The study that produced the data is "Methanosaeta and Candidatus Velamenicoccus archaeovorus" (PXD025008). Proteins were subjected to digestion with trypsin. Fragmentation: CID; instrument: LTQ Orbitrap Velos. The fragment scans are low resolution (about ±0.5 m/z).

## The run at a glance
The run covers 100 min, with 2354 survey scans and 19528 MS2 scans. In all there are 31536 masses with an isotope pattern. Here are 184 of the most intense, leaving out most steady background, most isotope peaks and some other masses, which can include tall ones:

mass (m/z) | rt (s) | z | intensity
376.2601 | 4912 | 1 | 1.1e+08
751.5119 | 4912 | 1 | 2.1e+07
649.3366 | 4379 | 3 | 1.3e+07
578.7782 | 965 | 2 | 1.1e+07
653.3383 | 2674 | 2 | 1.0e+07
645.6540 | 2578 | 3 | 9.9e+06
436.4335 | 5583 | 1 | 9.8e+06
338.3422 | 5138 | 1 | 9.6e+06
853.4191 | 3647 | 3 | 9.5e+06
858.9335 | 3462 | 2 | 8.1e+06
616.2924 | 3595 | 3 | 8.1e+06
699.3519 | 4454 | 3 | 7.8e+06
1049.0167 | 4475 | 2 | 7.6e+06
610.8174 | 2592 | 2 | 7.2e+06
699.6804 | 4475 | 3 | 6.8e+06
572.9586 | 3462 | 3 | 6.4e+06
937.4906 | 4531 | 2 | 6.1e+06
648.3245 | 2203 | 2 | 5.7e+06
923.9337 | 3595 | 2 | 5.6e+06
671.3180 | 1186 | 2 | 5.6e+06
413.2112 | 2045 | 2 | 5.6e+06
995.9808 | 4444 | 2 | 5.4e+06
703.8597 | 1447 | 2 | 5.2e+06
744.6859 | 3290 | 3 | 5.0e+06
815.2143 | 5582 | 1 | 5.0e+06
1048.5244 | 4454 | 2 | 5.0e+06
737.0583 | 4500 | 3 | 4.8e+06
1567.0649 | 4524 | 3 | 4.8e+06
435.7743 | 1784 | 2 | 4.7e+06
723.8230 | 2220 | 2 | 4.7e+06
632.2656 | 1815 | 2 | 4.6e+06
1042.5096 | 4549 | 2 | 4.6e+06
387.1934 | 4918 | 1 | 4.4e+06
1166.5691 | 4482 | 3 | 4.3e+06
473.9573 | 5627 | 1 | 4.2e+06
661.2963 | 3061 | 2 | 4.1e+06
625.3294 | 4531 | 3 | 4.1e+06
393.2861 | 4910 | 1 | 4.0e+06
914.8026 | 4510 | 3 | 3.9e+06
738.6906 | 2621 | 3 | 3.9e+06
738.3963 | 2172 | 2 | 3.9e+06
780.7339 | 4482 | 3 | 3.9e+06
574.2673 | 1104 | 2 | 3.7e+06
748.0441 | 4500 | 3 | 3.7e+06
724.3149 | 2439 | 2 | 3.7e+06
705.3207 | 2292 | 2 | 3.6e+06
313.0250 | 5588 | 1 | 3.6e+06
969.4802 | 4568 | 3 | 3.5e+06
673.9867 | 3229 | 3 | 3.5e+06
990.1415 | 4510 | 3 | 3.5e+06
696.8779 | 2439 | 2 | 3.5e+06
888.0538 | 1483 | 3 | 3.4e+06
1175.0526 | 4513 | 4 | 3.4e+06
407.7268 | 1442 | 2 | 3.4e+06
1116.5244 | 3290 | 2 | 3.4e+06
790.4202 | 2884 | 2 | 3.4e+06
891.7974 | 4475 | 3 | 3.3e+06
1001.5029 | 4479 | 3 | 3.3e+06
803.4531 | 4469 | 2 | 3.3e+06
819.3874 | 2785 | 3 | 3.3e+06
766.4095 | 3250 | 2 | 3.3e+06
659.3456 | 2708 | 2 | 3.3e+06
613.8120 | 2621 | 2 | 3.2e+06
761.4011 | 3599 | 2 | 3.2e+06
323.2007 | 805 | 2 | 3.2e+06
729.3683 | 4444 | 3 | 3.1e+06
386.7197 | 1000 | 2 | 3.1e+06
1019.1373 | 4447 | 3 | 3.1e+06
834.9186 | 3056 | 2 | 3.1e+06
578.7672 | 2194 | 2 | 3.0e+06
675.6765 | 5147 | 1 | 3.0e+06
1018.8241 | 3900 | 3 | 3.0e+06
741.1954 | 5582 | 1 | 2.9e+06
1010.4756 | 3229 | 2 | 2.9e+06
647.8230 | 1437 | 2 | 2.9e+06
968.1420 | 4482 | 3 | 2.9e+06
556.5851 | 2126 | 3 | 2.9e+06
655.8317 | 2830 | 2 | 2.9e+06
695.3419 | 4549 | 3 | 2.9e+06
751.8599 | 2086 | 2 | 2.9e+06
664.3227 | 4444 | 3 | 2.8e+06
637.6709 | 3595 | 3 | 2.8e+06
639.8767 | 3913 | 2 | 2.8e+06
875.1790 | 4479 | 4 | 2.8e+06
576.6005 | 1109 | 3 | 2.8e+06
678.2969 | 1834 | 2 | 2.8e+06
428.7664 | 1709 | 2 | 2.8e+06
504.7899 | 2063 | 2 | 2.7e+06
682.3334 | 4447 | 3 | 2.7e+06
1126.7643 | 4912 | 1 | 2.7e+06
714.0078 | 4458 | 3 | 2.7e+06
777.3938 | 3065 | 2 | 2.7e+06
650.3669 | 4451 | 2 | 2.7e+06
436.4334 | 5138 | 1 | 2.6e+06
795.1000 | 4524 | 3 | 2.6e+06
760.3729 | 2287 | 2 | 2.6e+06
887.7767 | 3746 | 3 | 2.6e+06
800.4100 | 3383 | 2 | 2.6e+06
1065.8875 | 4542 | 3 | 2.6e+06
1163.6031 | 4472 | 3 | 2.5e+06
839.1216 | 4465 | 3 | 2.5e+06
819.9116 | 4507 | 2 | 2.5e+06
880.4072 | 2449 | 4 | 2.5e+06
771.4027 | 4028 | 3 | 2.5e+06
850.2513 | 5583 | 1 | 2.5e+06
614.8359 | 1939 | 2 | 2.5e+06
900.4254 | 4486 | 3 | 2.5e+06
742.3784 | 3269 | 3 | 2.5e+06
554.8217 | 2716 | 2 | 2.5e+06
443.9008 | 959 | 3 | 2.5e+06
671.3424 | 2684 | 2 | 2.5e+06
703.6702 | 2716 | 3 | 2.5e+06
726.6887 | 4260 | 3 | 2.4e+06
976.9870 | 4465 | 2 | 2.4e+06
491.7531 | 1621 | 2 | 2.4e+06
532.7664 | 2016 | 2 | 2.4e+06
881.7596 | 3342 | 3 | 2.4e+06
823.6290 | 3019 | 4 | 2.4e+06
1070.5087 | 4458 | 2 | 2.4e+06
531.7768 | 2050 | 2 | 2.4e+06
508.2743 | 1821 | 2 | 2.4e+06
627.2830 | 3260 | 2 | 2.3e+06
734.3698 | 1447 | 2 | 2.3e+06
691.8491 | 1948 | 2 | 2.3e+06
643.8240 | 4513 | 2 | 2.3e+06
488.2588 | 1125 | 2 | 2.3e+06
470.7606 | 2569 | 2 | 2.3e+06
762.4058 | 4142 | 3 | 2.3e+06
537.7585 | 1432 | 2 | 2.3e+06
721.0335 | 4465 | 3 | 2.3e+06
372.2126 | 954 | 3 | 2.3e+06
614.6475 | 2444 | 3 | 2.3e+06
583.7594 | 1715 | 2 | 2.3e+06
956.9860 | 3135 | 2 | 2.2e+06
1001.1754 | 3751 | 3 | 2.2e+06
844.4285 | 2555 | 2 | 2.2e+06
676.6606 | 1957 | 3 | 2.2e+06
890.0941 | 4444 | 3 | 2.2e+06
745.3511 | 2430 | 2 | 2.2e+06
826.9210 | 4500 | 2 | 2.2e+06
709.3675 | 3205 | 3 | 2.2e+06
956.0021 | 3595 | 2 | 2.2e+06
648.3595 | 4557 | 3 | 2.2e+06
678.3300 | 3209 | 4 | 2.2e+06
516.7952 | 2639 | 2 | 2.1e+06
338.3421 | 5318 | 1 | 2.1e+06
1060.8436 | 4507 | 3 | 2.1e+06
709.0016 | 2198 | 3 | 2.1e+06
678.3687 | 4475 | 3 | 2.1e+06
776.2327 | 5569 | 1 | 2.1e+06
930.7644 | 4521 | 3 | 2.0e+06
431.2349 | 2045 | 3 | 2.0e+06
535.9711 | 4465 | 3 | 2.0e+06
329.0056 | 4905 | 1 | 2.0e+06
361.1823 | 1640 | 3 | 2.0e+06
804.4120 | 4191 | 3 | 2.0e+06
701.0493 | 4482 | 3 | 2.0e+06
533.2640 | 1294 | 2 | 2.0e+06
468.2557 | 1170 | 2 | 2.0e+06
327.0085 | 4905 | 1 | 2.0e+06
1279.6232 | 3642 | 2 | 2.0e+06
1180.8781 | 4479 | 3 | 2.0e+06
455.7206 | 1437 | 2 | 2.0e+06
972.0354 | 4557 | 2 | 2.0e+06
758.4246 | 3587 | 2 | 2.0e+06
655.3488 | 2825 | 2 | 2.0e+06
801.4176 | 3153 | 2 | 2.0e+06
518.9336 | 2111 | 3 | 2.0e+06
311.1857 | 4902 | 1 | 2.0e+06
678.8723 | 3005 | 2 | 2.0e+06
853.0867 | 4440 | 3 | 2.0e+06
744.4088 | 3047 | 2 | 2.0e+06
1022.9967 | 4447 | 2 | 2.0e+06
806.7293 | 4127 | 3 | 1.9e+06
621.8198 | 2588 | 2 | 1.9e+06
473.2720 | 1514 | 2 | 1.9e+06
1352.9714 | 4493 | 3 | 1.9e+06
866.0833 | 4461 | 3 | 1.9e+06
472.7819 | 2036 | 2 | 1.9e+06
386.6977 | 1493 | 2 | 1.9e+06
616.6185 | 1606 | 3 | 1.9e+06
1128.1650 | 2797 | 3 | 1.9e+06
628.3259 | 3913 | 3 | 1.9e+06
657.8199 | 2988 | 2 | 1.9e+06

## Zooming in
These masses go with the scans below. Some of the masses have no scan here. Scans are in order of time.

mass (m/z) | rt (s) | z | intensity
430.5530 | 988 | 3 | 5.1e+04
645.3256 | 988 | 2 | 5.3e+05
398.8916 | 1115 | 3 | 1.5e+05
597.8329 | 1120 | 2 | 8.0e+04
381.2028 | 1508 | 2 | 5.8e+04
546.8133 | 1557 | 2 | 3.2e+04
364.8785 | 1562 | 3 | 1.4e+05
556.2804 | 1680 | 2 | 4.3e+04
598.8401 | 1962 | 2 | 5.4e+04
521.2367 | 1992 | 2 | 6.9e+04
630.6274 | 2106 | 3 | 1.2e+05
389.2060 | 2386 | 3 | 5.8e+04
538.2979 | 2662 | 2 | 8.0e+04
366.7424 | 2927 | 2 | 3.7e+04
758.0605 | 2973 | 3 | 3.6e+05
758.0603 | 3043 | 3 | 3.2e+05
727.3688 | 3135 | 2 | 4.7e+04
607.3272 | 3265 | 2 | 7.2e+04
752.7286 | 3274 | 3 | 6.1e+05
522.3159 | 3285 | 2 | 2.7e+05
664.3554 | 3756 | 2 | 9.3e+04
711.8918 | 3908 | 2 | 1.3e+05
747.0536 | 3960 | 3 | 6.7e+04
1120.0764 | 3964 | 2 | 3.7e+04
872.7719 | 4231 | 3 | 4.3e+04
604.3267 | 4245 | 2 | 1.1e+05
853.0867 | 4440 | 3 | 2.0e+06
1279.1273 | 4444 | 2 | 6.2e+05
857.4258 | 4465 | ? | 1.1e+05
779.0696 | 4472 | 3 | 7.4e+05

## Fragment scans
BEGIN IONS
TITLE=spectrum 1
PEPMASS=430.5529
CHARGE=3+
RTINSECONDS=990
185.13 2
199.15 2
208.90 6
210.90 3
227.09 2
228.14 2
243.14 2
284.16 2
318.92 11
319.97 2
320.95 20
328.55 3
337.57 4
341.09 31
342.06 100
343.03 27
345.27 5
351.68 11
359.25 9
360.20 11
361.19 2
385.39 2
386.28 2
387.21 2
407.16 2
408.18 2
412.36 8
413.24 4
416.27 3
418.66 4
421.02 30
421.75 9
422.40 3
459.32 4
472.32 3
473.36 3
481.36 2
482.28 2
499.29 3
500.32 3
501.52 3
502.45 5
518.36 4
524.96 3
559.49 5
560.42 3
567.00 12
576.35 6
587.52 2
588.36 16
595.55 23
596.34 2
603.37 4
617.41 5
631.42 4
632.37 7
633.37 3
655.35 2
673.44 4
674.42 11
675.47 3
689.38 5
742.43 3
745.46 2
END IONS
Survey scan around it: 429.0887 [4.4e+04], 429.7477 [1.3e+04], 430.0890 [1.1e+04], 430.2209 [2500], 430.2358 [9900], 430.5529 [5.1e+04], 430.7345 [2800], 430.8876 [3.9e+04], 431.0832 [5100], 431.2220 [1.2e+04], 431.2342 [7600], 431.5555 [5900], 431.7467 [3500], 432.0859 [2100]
Matched peaks:
mz,ion
360.20,y3
459.32,y4
588.36,y5
603.37,b6
351.68,b7++
342.06,y3-H2O
361.19,y3 iso1
Suggested sequence: QTGTNTVEVANR
Posterior probability: 0.90

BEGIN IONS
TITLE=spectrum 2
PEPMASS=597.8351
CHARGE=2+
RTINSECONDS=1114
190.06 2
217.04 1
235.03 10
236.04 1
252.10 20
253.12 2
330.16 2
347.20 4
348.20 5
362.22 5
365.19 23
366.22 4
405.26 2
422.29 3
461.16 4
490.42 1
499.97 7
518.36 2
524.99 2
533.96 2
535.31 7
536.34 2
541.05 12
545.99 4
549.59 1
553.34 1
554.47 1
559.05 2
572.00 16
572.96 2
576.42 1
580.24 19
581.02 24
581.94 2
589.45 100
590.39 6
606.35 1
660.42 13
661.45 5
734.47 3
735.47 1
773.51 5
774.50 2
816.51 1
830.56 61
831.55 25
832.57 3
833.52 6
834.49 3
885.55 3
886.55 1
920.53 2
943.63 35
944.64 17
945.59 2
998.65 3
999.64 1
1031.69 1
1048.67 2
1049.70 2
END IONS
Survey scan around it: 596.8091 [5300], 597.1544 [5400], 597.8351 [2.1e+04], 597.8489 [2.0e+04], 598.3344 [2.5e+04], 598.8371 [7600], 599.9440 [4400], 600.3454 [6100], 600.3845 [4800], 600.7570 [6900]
Matched peaks:
mz,ion
362.22,y3
660.42,y6
773.51,y7
830.56,y8
943.63,y9
541.05,y10++
252.10,b2
365.19,b3
422.29,b4
535.31,b5
606.35,b6
734.47,b7
833.52,b8
920.53,b9
1048.67,b10
235.03,b2-NH3
347.20,b3-H2O
348.20,b3-NH3
405.26,b4-NH3
518.36,b5-NH3
366.22,b3 iso1
536.34,b5 iso1
661.45,y6 iso1
735.47,b7 iso1
774.50,y7 iso1
831.55,y8 iso1
834.49,b8 iso1
944.64,y9 iso1
Suggested sequence: NHIGIAQVSQK
Posterior probability: 0.99

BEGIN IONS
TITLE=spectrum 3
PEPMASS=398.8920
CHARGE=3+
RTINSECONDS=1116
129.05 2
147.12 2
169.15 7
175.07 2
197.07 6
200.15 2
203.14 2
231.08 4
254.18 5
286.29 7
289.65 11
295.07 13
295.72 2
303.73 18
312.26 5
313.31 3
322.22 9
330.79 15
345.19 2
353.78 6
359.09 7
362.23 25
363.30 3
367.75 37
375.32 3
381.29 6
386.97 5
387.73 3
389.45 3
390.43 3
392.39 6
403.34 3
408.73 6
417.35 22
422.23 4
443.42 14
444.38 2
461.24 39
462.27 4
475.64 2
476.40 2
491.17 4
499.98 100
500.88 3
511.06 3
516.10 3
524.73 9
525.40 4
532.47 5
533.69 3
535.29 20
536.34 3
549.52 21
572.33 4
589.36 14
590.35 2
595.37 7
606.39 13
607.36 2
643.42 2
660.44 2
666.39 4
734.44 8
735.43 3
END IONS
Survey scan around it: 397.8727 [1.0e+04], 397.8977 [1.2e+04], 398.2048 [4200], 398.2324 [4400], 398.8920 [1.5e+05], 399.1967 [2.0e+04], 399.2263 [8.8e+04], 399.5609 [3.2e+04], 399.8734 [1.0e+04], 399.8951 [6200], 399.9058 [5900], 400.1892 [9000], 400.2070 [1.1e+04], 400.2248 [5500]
The same neutral mass as scan 2, in a different charge state and at about the same time. Shared peaks include scan 2's b4, b5, b6, b7, y3 and y6.
Matched peaks:
mz,ion
147.12,y1
362.23,y3
461.24,y4
589.36,y5
660.44,y6
330.79,y6++
422.23,b4
535.29,b5
606.39,b6
303.73,b6++
734.44,b7
367.75,b7++
417.35,b8++
524.73,b10++
363.30,y3 iso1
462.27,y4 iso1
536.34,b5 iso1
590.35,y5 iso1
607.36,b6 iso1
735.43,b7 iso1
Suggested sequence: NHIGIAQVSQK
Posterior probability: 0.99

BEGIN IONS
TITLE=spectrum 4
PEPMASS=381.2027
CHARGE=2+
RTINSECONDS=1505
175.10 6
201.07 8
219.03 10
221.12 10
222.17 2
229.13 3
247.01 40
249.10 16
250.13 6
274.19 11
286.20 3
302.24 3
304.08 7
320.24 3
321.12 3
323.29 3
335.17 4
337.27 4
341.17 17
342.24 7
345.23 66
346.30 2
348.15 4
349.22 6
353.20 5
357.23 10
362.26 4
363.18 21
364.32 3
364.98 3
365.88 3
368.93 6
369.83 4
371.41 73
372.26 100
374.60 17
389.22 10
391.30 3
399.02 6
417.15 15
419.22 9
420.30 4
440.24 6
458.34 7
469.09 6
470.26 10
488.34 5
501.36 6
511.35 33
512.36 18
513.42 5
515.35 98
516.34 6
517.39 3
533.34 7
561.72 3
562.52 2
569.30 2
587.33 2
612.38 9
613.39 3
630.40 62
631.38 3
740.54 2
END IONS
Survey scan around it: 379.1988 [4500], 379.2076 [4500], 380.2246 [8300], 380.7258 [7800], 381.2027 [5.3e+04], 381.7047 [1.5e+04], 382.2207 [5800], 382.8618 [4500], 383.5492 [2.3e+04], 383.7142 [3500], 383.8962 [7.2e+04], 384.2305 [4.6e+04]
Matched peaks:
mz,ion
175.10,y1
274.19,y2
345.23,y3
458.34,y4
515.35,y5
630.40,y6
247.01,b2
304.08,b3
417.15,b4
488.34,b5
587.33,b6
612.38,y6-H2O
229.13,b2-H2O
470.26,b5-H2O
569.30,b6-H2O
219.03,a2
389.22,a4
372.26,parent-H2O++
516.34,y5 iso1
631.38,y6 iso1
Suggested sequence: MDGLAVR
Posterior probability: 0.99

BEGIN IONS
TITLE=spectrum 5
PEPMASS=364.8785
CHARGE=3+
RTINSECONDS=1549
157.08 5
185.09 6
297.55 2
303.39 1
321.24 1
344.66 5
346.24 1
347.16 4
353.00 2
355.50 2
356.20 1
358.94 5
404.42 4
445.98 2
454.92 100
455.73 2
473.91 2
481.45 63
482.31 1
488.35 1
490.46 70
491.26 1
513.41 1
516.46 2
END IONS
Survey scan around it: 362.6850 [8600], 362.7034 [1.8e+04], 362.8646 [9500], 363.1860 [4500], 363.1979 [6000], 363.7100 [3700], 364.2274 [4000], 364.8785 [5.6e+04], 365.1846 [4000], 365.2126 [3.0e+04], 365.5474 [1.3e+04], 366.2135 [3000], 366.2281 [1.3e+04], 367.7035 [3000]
Matched peaks:
mz,ion
404.42,y6++
454.92,y7++
490.46,y8++
185.09,b2
473.91,b8++
481.45,y8-H2O++
157.08,a2
358.94,parent-H2O+++
Suggested sequence: IATYRPFPK
Posterior probability: 0.98

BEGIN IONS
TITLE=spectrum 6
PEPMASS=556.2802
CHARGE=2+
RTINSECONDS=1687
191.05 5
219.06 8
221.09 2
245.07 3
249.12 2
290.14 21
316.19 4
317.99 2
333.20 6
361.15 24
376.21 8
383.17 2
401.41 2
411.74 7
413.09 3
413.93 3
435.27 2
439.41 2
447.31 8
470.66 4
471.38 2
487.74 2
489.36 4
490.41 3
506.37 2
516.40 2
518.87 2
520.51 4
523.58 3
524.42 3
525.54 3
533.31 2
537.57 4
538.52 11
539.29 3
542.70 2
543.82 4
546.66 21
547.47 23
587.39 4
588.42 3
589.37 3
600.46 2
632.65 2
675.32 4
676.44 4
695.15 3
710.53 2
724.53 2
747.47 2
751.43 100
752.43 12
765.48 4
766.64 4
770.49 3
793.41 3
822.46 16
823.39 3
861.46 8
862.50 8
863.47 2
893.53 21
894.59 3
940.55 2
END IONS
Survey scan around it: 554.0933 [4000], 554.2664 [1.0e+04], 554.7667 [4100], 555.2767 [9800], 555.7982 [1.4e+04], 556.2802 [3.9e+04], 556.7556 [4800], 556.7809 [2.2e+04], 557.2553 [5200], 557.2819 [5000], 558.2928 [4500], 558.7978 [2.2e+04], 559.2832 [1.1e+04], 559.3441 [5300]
Matched peaks:
mz,ion
751.43,y6
376.21,y6++
822.46,y7
411.74,y7++
893.53,y8
219.06,b2
290.14,b3
361.15,b4
191.05,a2
333.20,a4
547.47,parent-H2O++
752.43,y6 iso1
823.39,y7 iso1
894.59,y8 iso1
Suggested sequence: AFAAPSQYTR
Posterior probability: 0.99

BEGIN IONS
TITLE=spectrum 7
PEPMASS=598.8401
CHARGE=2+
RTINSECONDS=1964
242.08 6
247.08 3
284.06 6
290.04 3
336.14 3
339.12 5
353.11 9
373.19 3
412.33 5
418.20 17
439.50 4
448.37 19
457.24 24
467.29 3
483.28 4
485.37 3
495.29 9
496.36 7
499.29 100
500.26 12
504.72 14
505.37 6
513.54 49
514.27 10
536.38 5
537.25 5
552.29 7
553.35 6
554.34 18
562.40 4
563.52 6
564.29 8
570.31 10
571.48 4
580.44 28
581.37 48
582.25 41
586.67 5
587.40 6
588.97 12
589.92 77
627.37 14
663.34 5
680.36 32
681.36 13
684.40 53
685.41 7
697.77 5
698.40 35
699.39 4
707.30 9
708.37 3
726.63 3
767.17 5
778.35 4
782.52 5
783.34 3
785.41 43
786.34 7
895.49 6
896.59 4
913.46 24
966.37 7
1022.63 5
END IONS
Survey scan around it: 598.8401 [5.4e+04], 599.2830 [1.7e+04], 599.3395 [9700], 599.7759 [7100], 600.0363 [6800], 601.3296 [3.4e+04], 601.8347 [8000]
Matched peaks:
mz,ion
499.29,y4
627.37,y5
684.40,y6
913.46,y8
457.24,y8++
284.06,b3
570.31,b6
698.40,b7
1022.63,b10
895.49,y8-H2O
448.37,y8-H2O++
495.29,b5-H2O
552.29,b6-H2O
680.36,b7-H2O
589.92,parent-H2O++
500.26,y4 iso1
571.48,b6 iso1
685.41,y6 iso1
699.39,b7 iso1
Suggested sequence: DAPTKGKNPLR
Posterior probability: 0.95

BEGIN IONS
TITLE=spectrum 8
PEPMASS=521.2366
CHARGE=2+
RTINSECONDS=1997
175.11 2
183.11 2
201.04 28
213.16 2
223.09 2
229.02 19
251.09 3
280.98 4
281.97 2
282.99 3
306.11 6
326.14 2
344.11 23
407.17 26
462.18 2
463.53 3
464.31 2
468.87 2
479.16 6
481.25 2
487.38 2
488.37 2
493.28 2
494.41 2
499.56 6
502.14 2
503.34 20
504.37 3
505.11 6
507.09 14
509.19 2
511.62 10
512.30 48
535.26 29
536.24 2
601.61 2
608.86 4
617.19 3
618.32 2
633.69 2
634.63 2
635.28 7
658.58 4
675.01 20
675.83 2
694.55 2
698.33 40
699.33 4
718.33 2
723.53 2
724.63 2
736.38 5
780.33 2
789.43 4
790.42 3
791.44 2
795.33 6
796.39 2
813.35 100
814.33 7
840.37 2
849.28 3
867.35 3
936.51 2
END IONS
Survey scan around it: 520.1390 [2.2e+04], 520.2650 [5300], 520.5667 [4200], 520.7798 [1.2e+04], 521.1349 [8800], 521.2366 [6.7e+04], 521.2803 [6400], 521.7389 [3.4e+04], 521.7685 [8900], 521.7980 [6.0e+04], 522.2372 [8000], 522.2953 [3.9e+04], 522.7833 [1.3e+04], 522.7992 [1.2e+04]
Matched peaks:
mz,ion
175.11,y1
306.11,y2
407.17,y3
535.26,y4
698.33,y5
813.35,y6
229.02,b2
344.11,b3
507.09,b4
635.28,b5
736.38,b6
867.35,b7
795.33,y6-H2O
617.19,b5-H2O
849.28,b7-H2O
201.04,a2
479.16,a4
512.30,parent-H2O++
536.24,y4 iso1
699.33,y5 iso1
814.33,y6 iso1
Suggested sequence: DLDYQTMR
Posterior probability: 0.99

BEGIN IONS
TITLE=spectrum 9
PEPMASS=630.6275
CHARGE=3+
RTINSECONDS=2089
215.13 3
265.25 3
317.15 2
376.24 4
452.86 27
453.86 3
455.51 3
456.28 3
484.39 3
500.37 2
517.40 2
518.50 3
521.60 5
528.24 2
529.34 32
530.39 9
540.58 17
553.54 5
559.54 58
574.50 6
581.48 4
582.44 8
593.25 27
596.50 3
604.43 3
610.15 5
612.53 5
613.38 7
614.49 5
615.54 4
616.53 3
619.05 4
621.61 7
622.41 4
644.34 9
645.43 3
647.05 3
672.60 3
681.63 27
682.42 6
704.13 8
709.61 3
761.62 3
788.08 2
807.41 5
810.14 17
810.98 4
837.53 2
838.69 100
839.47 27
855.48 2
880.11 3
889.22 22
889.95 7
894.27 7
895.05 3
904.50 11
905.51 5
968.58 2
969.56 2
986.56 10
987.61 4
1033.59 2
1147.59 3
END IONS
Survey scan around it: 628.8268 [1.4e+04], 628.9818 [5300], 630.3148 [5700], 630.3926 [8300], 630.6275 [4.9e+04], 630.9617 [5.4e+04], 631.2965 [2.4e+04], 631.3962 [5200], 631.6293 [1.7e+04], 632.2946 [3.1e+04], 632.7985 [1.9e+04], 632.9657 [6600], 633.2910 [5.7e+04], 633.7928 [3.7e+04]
Matched peaks:
mz,ion
317.15,y3
529.34,y5
644.34,y6
807.41,y7
904.50,y8
452.86,y8++
518.50,y9++
582.44,y10++
647.05,y11++
704.13,y12++
761.62,y13++
810.14,y14++
540.58,y14+++
838.69,y15++
559.54,y15+++
889.22,y16++
593.25,y16+++
215.13,b2
484.39,b5
855.48,b8
986.56,b9
681.63,b12++
530.39,y5 iso1
645.43,y6 iso1
905.51,y8 iso1
987.61,b9 iso1
Suggested sequence: ITGPDNEKMPYDPDAAR
Posterior probability: 0.99

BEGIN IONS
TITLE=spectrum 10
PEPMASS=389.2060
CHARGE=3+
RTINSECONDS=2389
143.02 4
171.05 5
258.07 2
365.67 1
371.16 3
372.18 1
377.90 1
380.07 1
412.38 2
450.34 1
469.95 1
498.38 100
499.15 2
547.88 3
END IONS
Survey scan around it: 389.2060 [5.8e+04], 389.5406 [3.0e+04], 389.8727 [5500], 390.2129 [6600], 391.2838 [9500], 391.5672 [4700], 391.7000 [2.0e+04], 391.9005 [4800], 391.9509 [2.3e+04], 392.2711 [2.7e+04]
Matched peaks:
mz,ion
412.38,y6++
498.38,y8++
547.88,y9++
171.05,b2
143.02,a2
Suggested sequence: AVGDFELMKR
Posterior probability: 0.90

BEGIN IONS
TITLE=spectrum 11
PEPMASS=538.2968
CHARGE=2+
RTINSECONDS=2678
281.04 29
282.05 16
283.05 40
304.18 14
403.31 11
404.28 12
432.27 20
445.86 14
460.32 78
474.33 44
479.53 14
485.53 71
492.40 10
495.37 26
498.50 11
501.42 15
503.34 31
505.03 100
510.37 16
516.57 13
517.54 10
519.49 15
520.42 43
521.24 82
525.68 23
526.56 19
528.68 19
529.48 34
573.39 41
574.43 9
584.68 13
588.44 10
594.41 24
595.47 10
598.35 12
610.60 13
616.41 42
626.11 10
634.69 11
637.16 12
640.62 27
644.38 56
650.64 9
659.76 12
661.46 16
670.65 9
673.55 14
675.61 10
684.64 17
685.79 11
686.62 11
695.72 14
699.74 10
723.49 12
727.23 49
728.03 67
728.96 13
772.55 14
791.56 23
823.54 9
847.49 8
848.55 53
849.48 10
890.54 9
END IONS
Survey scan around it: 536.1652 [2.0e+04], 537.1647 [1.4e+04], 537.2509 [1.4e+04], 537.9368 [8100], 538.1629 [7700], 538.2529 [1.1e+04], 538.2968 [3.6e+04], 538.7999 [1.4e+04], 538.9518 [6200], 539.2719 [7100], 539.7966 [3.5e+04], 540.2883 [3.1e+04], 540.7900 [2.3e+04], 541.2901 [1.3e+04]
Matched peaks:
mz,ion
304.18,y2
403.31,y3
460.32,y4
573.39,y5
644.38,y6
791.56,y7
848.55,y8
474.33,y9++
432.27,b5
503.34,b6
616.41,b7
772.55,b9
598.35,b7-H2O
529.48,parent-H2O++
574.43,y5 iso1
849.48,y8 iso1
Suggested sequence: GAVGFALGVER
Posterior probability: 0.99

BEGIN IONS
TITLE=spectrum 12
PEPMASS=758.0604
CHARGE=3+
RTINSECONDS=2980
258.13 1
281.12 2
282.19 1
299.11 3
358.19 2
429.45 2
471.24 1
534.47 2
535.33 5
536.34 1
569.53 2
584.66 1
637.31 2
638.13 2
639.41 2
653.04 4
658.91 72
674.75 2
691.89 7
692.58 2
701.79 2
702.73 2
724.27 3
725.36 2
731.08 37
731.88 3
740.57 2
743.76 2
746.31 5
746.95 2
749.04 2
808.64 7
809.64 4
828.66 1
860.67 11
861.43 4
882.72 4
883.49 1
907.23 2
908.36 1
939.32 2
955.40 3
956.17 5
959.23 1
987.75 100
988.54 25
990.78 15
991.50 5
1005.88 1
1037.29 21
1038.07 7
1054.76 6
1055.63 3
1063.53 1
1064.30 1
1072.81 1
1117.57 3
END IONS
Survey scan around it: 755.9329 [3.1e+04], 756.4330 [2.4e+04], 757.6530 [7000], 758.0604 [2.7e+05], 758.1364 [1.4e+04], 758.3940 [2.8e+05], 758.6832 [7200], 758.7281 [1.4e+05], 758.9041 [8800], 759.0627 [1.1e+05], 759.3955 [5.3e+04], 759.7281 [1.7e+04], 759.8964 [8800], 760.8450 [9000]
Matched peaks:
mz,ion
535.33,y4
1117.57,y10
637.31,y11++
882.72,y15++
987.75,y17++
658.91,y17+++
1037.29,y18++
691.89,y18+++
299.11,b3
281.12,b3-H2O
569.53,b10-H2O++
860.67,b16-H2O++
990.78,b18-H2O++
1054.76,b19-H2O++
536.34,y4 iso1
Suggested sequence: QAVPLM[Oxidation]ITERPLVGTDMEQK
Posterior probability: 0.99

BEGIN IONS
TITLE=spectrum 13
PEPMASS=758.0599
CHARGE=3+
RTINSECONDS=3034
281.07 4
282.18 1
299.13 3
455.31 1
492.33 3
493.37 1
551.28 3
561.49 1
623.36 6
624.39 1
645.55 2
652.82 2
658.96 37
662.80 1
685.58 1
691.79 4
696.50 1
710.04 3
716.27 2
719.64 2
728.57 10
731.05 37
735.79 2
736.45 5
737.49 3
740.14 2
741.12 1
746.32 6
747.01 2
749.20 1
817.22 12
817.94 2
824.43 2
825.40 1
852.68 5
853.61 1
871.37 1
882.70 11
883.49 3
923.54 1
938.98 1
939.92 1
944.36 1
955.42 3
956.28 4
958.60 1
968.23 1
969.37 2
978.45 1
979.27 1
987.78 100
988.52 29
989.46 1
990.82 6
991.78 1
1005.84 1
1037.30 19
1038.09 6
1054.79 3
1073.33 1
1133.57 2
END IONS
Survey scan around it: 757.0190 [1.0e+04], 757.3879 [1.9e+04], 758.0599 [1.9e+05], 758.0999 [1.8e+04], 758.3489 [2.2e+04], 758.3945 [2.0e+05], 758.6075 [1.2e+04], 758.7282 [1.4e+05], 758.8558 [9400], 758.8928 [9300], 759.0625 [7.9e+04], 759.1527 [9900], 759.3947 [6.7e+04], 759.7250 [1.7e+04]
Same precursor as scan 12. A modification may sit on another residue here, which would move the fragments between the two sites. Shared peaks include that scan's b3, y15++, y17++, y17+++, y18++ and y18+++.
Matched peaks:
mz,ion
551.28,y4
1133.57,y10
645.55,y11++
710.04,y12++
817.22,y14++
882.70,y15++
987.78,y17++
658.96,y17+++
1037.30,y18++
691.79,y18+++
299.13,b3
281.07,b3-H2O
623.36,b6-NH3
736.45,b7-NH3
852.68,b16-H2O++
624.39,b6-NH3 iso1
Suggested sequence: QAVPLMITERPLVGTDM[Oxidation]EQK
Posterior probability: 0.99

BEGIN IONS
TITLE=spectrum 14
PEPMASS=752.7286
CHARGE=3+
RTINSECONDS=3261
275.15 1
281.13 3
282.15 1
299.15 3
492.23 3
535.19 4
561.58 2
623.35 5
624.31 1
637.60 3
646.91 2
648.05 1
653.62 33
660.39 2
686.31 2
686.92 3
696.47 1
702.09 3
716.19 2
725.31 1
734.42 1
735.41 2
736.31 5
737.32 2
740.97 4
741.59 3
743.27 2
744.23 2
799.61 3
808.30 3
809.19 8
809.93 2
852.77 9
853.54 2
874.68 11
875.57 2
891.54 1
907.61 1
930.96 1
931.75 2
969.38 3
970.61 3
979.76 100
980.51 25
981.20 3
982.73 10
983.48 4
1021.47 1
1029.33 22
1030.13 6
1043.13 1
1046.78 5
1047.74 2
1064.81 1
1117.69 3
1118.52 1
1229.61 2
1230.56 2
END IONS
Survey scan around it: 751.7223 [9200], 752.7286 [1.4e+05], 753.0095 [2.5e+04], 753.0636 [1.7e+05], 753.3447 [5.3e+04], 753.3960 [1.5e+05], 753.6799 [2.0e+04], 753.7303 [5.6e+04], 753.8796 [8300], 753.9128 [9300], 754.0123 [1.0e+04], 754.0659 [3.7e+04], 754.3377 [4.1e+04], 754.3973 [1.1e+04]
Compared with scan 13, this peptide measures about 15.99 Da lighter. The peaks in common include scan 13's b3. Shifted by that mass, divided by the ion's charge: that scan's y4 to 535.19, y10 to 1117.69, y11++ to 637.60, y12++ to 702.09, y14++ to 809.19.
Matched peaks:
mz,ion
535.19,y4
808.30,y7
1117.69,y10
637.60,y11++
702.09,y12++
809.19,y14++
874.68,y15++
979.76,y17++
653.62,y17+++
1029.33,y18++
299.15,b3
970.61,y17-H2O++
281.13,b3-H2O
623.35,b6-NH3
735.41,b7-H2O
736.31,b7-NH3
852.77,b16-H2O++
982.73,b18-H2O++
624.31,b6-NH3 iso1
737.32,b7-NH3 iso1
1118.52,y10 iso1
Suggested sequence: QAVPLMITERPLVGTDMEQK
Posterior probability: 0.99

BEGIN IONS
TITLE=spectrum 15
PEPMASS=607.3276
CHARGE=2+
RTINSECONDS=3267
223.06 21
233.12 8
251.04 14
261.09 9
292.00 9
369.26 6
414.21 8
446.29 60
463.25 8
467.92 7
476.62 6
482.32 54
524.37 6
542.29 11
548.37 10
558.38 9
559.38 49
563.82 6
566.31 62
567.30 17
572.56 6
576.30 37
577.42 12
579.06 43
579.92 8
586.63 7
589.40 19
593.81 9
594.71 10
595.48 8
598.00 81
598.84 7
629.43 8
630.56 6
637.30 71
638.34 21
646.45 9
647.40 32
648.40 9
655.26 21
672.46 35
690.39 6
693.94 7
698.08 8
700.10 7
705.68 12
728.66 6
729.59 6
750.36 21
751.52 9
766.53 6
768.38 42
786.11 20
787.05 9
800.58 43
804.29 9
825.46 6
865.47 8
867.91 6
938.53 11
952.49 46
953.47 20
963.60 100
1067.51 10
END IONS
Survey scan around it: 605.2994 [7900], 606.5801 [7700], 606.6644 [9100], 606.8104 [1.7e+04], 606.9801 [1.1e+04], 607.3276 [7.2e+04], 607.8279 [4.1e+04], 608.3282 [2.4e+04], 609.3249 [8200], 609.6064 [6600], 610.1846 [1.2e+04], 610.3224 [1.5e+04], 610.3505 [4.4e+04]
Matched peaks:
mz,ion
446.29,y4
559.38,y5
672.46,y6
800.58,y7
963.60,y8
482.32,y8++
563.82,y9++
251.04,b2
414.21,b3
542.29,b4
655.26,b5
768.38,b6
825.46,b7
938.53,b8
1067.51,b9
233.12,b2-H2O
524.37,b4-H2O
637.30,b5-H2O
750.36,b6-H2O
223.06,a2
598.00,parent-H2O++
751.52,b6-H2O iso1
Suggested sequence: SYYQILGLEK
Posterior probability: 0.99

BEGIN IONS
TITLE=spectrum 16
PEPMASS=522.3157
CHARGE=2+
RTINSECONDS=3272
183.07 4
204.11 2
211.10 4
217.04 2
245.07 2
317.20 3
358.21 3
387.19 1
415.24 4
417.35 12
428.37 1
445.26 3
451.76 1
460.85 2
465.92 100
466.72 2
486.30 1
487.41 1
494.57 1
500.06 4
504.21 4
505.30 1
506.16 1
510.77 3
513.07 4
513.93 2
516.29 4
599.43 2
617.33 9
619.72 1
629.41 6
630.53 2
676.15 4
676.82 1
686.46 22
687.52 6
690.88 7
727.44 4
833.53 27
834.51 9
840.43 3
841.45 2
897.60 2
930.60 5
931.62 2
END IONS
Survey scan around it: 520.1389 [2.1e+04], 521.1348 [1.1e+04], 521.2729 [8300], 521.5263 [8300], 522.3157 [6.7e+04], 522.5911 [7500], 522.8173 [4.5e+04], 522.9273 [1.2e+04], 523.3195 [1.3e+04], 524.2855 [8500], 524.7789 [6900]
Matched peaks:
mz,ion
204.11,y2
317.20,y3
445.26,y4
516.29,y5
629.41,y6
686.46,y7
833.53,y8
417.35,y8++
930.60,y9
465.92,y9++
211.10,b2
358.21,b3
415.24,b4
727.44,b7
840.43,b8
183.07,a2
630.53,y6 iso1
687.52,y7 iso1
834.51,y8 iso1
841.45,b8 iso1
931.62,y9 iso1
Suggested sequence: LPFGLAQIGK
Posterior probability: 0.99

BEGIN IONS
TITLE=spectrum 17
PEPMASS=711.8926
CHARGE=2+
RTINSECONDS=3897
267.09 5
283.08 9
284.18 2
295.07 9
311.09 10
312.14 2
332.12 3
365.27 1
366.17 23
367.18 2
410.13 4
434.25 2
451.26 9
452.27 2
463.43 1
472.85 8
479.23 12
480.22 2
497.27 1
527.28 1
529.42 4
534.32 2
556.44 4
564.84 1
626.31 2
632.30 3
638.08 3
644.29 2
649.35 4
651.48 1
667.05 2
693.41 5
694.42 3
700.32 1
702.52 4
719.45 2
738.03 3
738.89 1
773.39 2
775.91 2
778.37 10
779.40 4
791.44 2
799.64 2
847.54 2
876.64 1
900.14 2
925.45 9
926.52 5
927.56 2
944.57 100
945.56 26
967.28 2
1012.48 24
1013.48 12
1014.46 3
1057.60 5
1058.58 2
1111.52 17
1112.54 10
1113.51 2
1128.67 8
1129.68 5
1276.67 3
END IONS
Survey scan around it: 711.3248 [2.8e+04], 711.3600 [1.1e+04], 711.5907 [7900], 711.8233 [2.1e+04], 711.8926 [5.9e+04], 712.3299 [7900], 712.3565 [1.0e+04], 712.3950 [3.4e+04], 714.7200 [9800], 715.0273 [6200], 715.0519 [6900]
Matched peaks:
mz,ion
632.30,y5
944.57,y8
472.85,y8++
1057.60,y9
529.42,y9++
1128.67,y10
295.07,b2
366.17,b3
479.23,b4
791.44,b7
1276.67,b11
702.52,y6-NH3
267.09,a2
451.26,a4
1111.52,b10-H2O or y10-NH3
367.18,b3 iso1
480.22,b4 iso1
945.56,y8 iso1
1058.58,y9 iso1
Suggested sequence: FFALPQSPQLFK
Posterior probability: 0.99

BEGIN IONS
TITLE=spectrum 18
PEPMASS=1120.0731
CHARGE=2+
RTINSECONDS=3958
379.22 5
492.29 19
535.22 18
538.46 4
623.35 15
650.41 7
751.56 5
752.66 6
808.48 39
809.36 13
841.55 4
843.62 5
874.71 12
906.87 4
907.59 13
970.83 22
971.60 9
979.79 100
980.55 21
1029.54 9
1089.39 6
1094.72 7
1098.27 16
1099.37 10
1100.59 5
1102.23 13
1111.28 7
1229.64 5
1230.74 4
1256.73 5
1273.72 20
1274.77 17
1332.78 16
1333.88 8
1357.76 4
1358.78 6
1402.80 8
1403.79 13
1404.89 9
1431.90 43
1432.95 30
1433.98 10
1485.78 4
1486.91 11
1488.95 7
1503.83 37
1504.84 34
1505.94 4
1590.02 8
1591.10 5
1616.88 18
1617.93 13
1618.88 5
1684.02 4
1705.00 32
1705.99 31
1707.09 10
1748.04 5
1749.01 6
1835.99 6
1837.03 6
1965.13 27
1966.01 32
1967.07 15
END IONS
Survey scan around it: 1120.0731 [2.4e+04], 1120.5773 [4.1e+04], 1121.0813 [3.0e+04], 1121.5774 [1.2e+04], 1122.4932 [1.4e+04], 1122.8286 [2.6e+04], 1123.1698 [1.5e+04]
Relative to scan 14, this peptide measures about 17.03 Da lighter. Recurring here: that scan's y4, y7, y15++, y17++ and y18++.
Matched peaks:
mz,ion
535.22,y4
650.41,y5
751.56,y6
808.48,y7
907.59,y8
1273.72,y11
1402.80,y12
1503.83,y13
752.66,y13++
1616.88,y14
1748.04,y15
874.71,y15++
979.79,y17++
1029.54,y18++
379.22,b4
492.29,b5
623.35,b6
1332.78,b12
1431.90,b13
1488.95,b14
1590.02,b15
1705.00,b16
1835.99,b17
1965.13,b18
1256.73,y11-NH3
1485.78,y13-H2O
1094.72,a10
1111.28,parent-H2O++
809.36,y7 iso1
1274.77,y11 iso1
1333.88,b12 iso1
1432.95,b13 iso1
1504.84,y13 iso1
1591.10,b15 iso1
1617.93,y14 iso1
1705.99,b16 iso1
1749.01,y15 iso1
1837.03,b17 iso1
1966.01,b18 iso1
Suggested sequence: [Gln->pyro-Glu]-QAVPLMITERPLVGTDMEQK
Posterior probability: 0.99

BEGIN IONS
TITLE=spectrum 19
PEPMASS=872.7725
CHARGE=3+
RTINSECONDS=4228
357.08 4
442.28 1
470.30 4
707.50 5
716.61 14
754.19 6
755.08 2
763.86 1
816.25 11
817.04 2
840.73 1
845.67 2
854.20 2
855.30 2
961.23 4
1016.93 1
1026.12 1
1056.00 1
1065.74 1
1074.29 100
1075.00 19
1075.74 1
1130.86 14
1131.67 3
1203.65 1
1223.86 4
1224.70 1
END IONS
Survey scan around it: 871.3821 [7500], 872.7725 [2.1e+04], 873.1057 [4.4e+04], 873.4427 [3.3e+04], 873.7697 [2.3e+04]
Matched peaks:
mz,ion
707.50,y13++
961.23,y17++
1074.29,y19++
716.61,y19+++
1130.86,y20++
754.19,y20+++
1223.86,y21++
816.25,y21+++
357.08,b3
470.30,b4
1203.65,b10
Suggested sequence: GIWLPEC[Propionamide]GYLPGDDDILKENGIK
Posterior probability: 0.90

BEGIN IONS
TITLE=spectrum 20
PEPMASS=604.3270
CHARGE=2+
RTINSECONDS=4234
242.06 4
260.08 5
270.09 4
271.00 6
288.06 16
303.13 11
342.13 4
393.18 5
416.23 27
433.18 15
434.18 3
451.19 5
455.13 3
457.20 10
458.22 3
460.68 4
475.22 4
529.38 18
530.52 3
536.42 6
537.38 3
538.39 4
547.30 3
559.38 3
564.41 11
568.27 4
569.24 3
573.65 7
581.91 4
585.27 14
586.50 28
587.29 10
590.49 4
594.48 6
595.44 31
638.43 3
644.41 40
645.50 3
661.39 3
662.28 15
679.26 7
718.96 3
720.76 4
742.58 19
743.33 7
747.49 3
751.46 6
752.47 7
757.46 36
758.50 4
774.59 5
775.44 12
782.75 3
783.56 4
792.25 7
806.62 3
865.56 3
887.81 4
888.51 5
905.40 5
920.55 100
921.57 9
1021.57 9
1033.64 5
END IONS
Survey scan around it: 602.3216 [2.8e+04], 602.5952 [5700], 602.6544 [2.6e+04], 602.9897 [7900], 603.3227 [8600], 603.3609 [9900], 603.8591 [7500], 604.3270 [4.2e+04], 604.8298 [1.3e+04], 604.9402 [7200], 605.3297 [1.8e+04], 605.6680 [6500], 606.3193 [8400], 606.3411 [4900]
Matched peaks:
mz,ion
303.13,y2
416.23,y3
529.38,y4
644.41,y5
757.46,y6
920.55,y7
1021.57,y8
288.06,b2
451.19,b3
564.41,b4
679.26,b5
905.40,b7
1033.64,b8
270.09,b2-H2O
433.18,b3-H2O
661.39,b5-H2O
662.28,b5-NH3
260.08,a2
595.44,parent-H2O++
530.52,y4 iso1
645.50,y5 iso1
758.50,y6 iso1
921.57,y7 iso1
Suggested sequence: WTYLDILQR
Posterior probability: 0.99

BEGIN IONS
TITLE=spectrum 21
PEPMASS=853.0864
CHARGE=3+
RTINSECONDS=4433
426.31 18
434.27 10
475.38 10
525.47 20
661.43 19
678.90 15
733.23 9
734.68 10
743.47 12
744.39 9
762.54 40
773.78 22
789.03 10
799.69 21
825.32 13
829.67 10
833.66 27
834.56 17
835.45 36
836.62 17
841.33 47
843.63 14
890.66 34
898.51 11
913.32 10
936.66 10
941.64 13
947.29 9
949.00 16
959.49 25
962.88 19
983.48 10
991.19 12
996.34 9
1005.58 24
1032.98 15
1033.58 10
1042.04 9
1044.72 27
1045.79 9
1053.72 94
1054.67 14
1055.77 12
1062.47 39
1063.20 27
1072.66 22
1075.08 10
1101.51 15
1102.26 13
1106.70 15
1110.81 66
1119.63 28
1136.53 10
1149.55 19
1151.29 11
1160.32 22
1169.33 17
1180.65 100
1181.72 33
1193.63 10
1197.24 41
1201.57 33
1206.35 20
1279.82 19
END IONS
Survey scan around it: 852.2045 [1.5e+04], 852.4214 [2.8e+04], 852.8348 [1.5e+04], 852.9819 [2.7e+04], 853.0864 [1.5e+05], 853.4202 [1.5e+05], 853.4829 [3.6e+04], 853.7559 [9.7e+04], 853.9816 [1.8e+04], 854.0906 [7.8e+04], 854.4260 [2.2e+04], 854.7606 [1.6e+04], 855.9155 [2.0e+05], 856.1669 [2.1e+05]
Matched peaks:
mz,ion
475.38,y4
661.43,y5
762.54,y6
833.66,y7
890.66,y8
1005.58,y9
1106.70,y10
1193.63,y11
678.90,y12++
743.47,y13++
913.32,y16++
1062.47,y19++
1119.63,y20++
1169.33,y21++
434.27,b4
959.49,b9
1072.66,b10
1201.57,b11
898.51,b17++
949.00,b18++
1042.04,b19++
1149.55,b21++
1206.35,b22++
1053.72,y19-H2O++
1110.81,y20-H2O++
941.64,b9-H2O
1197.24,b22-H2O++
Suggested sequence: GYVNPDSLLLEYSTDGATWNTIK
Posterior probability: 0.99

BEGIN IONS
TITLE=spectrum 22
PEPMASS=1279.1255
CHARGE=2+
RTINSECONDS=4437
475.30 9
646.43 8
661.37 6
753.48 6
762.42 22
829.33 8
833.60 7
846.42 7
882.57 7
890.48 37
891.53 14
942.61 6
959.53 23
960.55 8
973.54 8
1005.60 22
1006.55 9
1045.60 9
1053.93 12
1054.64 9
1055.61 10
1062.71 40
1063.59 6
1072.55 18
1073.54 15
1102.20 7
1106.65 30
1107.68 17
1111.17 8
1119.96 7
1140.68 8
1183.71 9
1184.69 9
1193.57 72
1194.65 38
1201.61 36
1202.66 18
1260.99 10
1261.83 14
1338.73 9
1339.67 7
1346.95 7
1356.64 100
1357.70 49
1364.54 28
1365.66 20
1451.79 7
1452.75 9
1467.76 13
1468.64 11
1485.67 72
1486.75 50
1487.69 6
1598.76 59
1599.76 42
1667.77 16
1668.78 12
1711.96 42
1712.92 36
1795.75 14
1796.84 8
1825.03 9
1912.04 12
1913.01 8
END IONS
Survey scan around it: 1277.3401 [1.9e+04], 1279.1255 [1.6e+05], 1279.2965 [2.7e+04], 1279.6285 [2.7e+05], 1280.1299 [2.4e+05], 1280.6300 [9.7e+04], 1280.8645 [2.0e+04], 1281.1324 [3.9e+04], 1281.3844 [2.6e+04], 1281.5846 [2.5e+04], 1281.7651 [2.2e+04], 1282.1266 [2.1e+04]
Same neutral mass as scan 21, at another charge and at about the same time. The peaks in common include that scan's y5, y6, y7, y8, y9, y10, y11 and y19++.
Matched peaks:
mz,ion
475.30,y4
661.37,y5
762.42,y6
833.60,y7
890.48,y8
1005.60,y9
1106.65,y10
1193.57,y11
1356.64,y12
1485.67,y13
1598.76,y14
1711.96,y15
1825.03,y16
1912.04,y17
1062.71,y19++
646.43,b6
846.42,b8
959.53,b9
1072.55,b10
1201.61,b11
1364.54,b12
1451.79,b13
1667.77,b15
1795.75,b17
1338.73,y12-H2O
1467.76,y13-H2O
829.33,b8-NH3
942.61,b9-NH3
1054.64,b10-H2O
1055.61,b10-NH3
1183.71,b11-H2O
891.53,y8 iso1
960.55,b9 iso1
1006.55,y9 iso1
1073.54,b10 iso1
1107.68,y10 iso1
1194.65,y11 iso1
1202.66,b11 iso1
1357.70,y12 iso1
1365.66,b12 iso1
1486.75,y13 iso1
1599.76,y14 iso1
1668.78,b15 iso1
1712.92,y15 iso1
1796.84,b17 iso1
1913.01,y17 iso1
Suggested sequence: GYVNPDSLLLEYSTDGATWNTIK
Posterior probability: 0.99

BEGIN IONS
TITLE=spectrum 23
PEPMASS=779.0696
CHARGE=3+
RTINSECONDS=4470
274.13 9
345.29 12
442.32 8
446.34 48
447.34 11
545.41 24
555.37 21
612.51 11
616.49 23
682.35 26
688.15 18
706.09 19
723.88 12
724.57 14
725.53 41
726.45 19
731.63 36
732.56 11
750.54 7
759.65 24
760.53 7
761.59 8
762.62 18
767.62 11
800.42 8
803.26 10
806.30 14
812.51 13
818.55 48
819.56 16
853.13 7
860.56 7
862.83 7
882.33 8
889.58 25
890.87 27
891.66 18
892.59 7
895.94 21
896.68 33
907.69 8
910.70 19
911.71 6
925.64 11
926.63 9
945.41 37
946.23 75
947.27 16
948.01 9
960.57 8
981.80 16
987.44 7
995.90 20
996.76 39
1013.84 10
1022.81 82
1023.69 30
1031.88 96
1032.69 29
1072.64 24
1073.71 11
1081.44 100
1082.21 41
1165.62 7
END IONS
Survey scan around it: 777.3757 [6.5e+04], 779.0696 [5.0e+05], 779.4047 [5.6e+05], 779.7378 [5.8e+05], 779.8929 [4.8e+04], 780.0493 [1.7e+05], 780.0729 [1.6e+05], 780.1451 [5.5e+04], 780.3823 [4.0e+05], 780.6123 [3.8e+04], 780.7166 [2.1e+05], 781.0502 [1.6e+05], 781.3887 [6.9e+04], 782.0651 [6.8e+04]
Matched peaks:
mz,ion
345.29,y3
446.34,y4
545.41,y5
616.49,y6
731.63,y7
818.55,y8
889.58,y9
960.57,y10
706.09,y14++
762.62,y15++
806.30,y16++
862.83,y17++
274.13,b3
442.32,b5
555.37,b6
612.51,b7
725.53,b8
812.51,b9
925.64,b10
1072.64,b11
723.88,b15++
759.65,b16++
803.26,b17++
860.56,b18++
895.94,b19++
945.41,b20++
1081.44,b23++
800.42,y8-H2O
907.69,b10-H2O
750.54,b16-H2O++
1022.81,b22-H2O++ or y21-H2O++
1031.88,y21++ or b22++
447.34,y4 iso1
726.45,b8 iso1
732.56,y7 iso1
819.56,y8 iso1
1073.71,b11 iso1
Suggested sequence: AAMPALGLSLFSTDAASDAVTAVR
Posterior probability: 0.99

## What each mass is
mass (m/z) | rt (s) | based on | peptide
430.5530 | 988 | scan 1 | QTGTNTVEVANR
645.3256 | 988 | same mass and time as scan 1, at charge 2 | QTGTNTVEVANR
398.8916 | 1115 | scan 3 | NHIGIAQVSQK
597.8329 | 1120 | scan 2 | NHIGIAQVSQK
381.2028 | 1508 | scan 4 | MDGLAVR
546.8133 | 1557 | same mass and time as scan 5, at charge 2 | IATYRPFPK
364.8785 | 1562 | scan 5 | IATYRPFPK
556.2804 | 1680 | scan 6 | AFAAPSQYTR
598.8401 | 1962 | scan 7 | DAPTKGKNPLR
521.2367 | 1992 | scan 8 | DLDYQTMR
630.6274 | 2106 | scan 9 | ITGPDNEKMPYDPDAAR
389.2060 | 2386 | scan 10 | AVGDFELMKR
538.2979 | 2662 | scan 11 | GAVGFALGVER
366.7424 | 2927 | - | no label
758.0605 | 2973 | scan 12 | QAVPLM[Oxidation]ITERPLVGTDMEQK
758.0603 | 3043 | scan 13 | QAVPLMITERPLVGTDM[Oxidation]EQK
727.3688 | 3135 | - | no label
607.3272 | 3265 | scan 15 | SYYQILGLEK
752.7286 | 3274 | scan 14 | QAVPLMITERPLVGTDMEQK
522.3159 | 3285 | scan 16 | LPFGLAQIGK
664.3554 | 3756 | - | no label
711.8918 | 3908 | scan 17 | FFALPQSPQLFK
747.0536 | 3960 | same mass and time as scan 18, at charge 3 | [Gln->pyro-Glu]-QAVPLMITERPLVGTDMEQK
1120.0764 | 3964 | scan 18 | [Gln->pyro-Glu]-QAVPLMITERPLVGTDMEQK
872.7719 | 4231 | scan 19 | GIWLPEC[Propionamide]GYLPGDDDILKENGIK
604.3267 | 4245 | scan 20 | WTYLDILQR
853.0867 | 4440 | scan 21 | GYVNPDSLLLEYSTDGATWNTIK
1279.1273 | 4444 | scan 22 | GYVNPDSLLLEYSTDGATWNTIK
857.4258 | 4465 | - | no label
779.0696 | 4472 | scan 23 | AAMPALGLSLFSTDAASDAVTAVR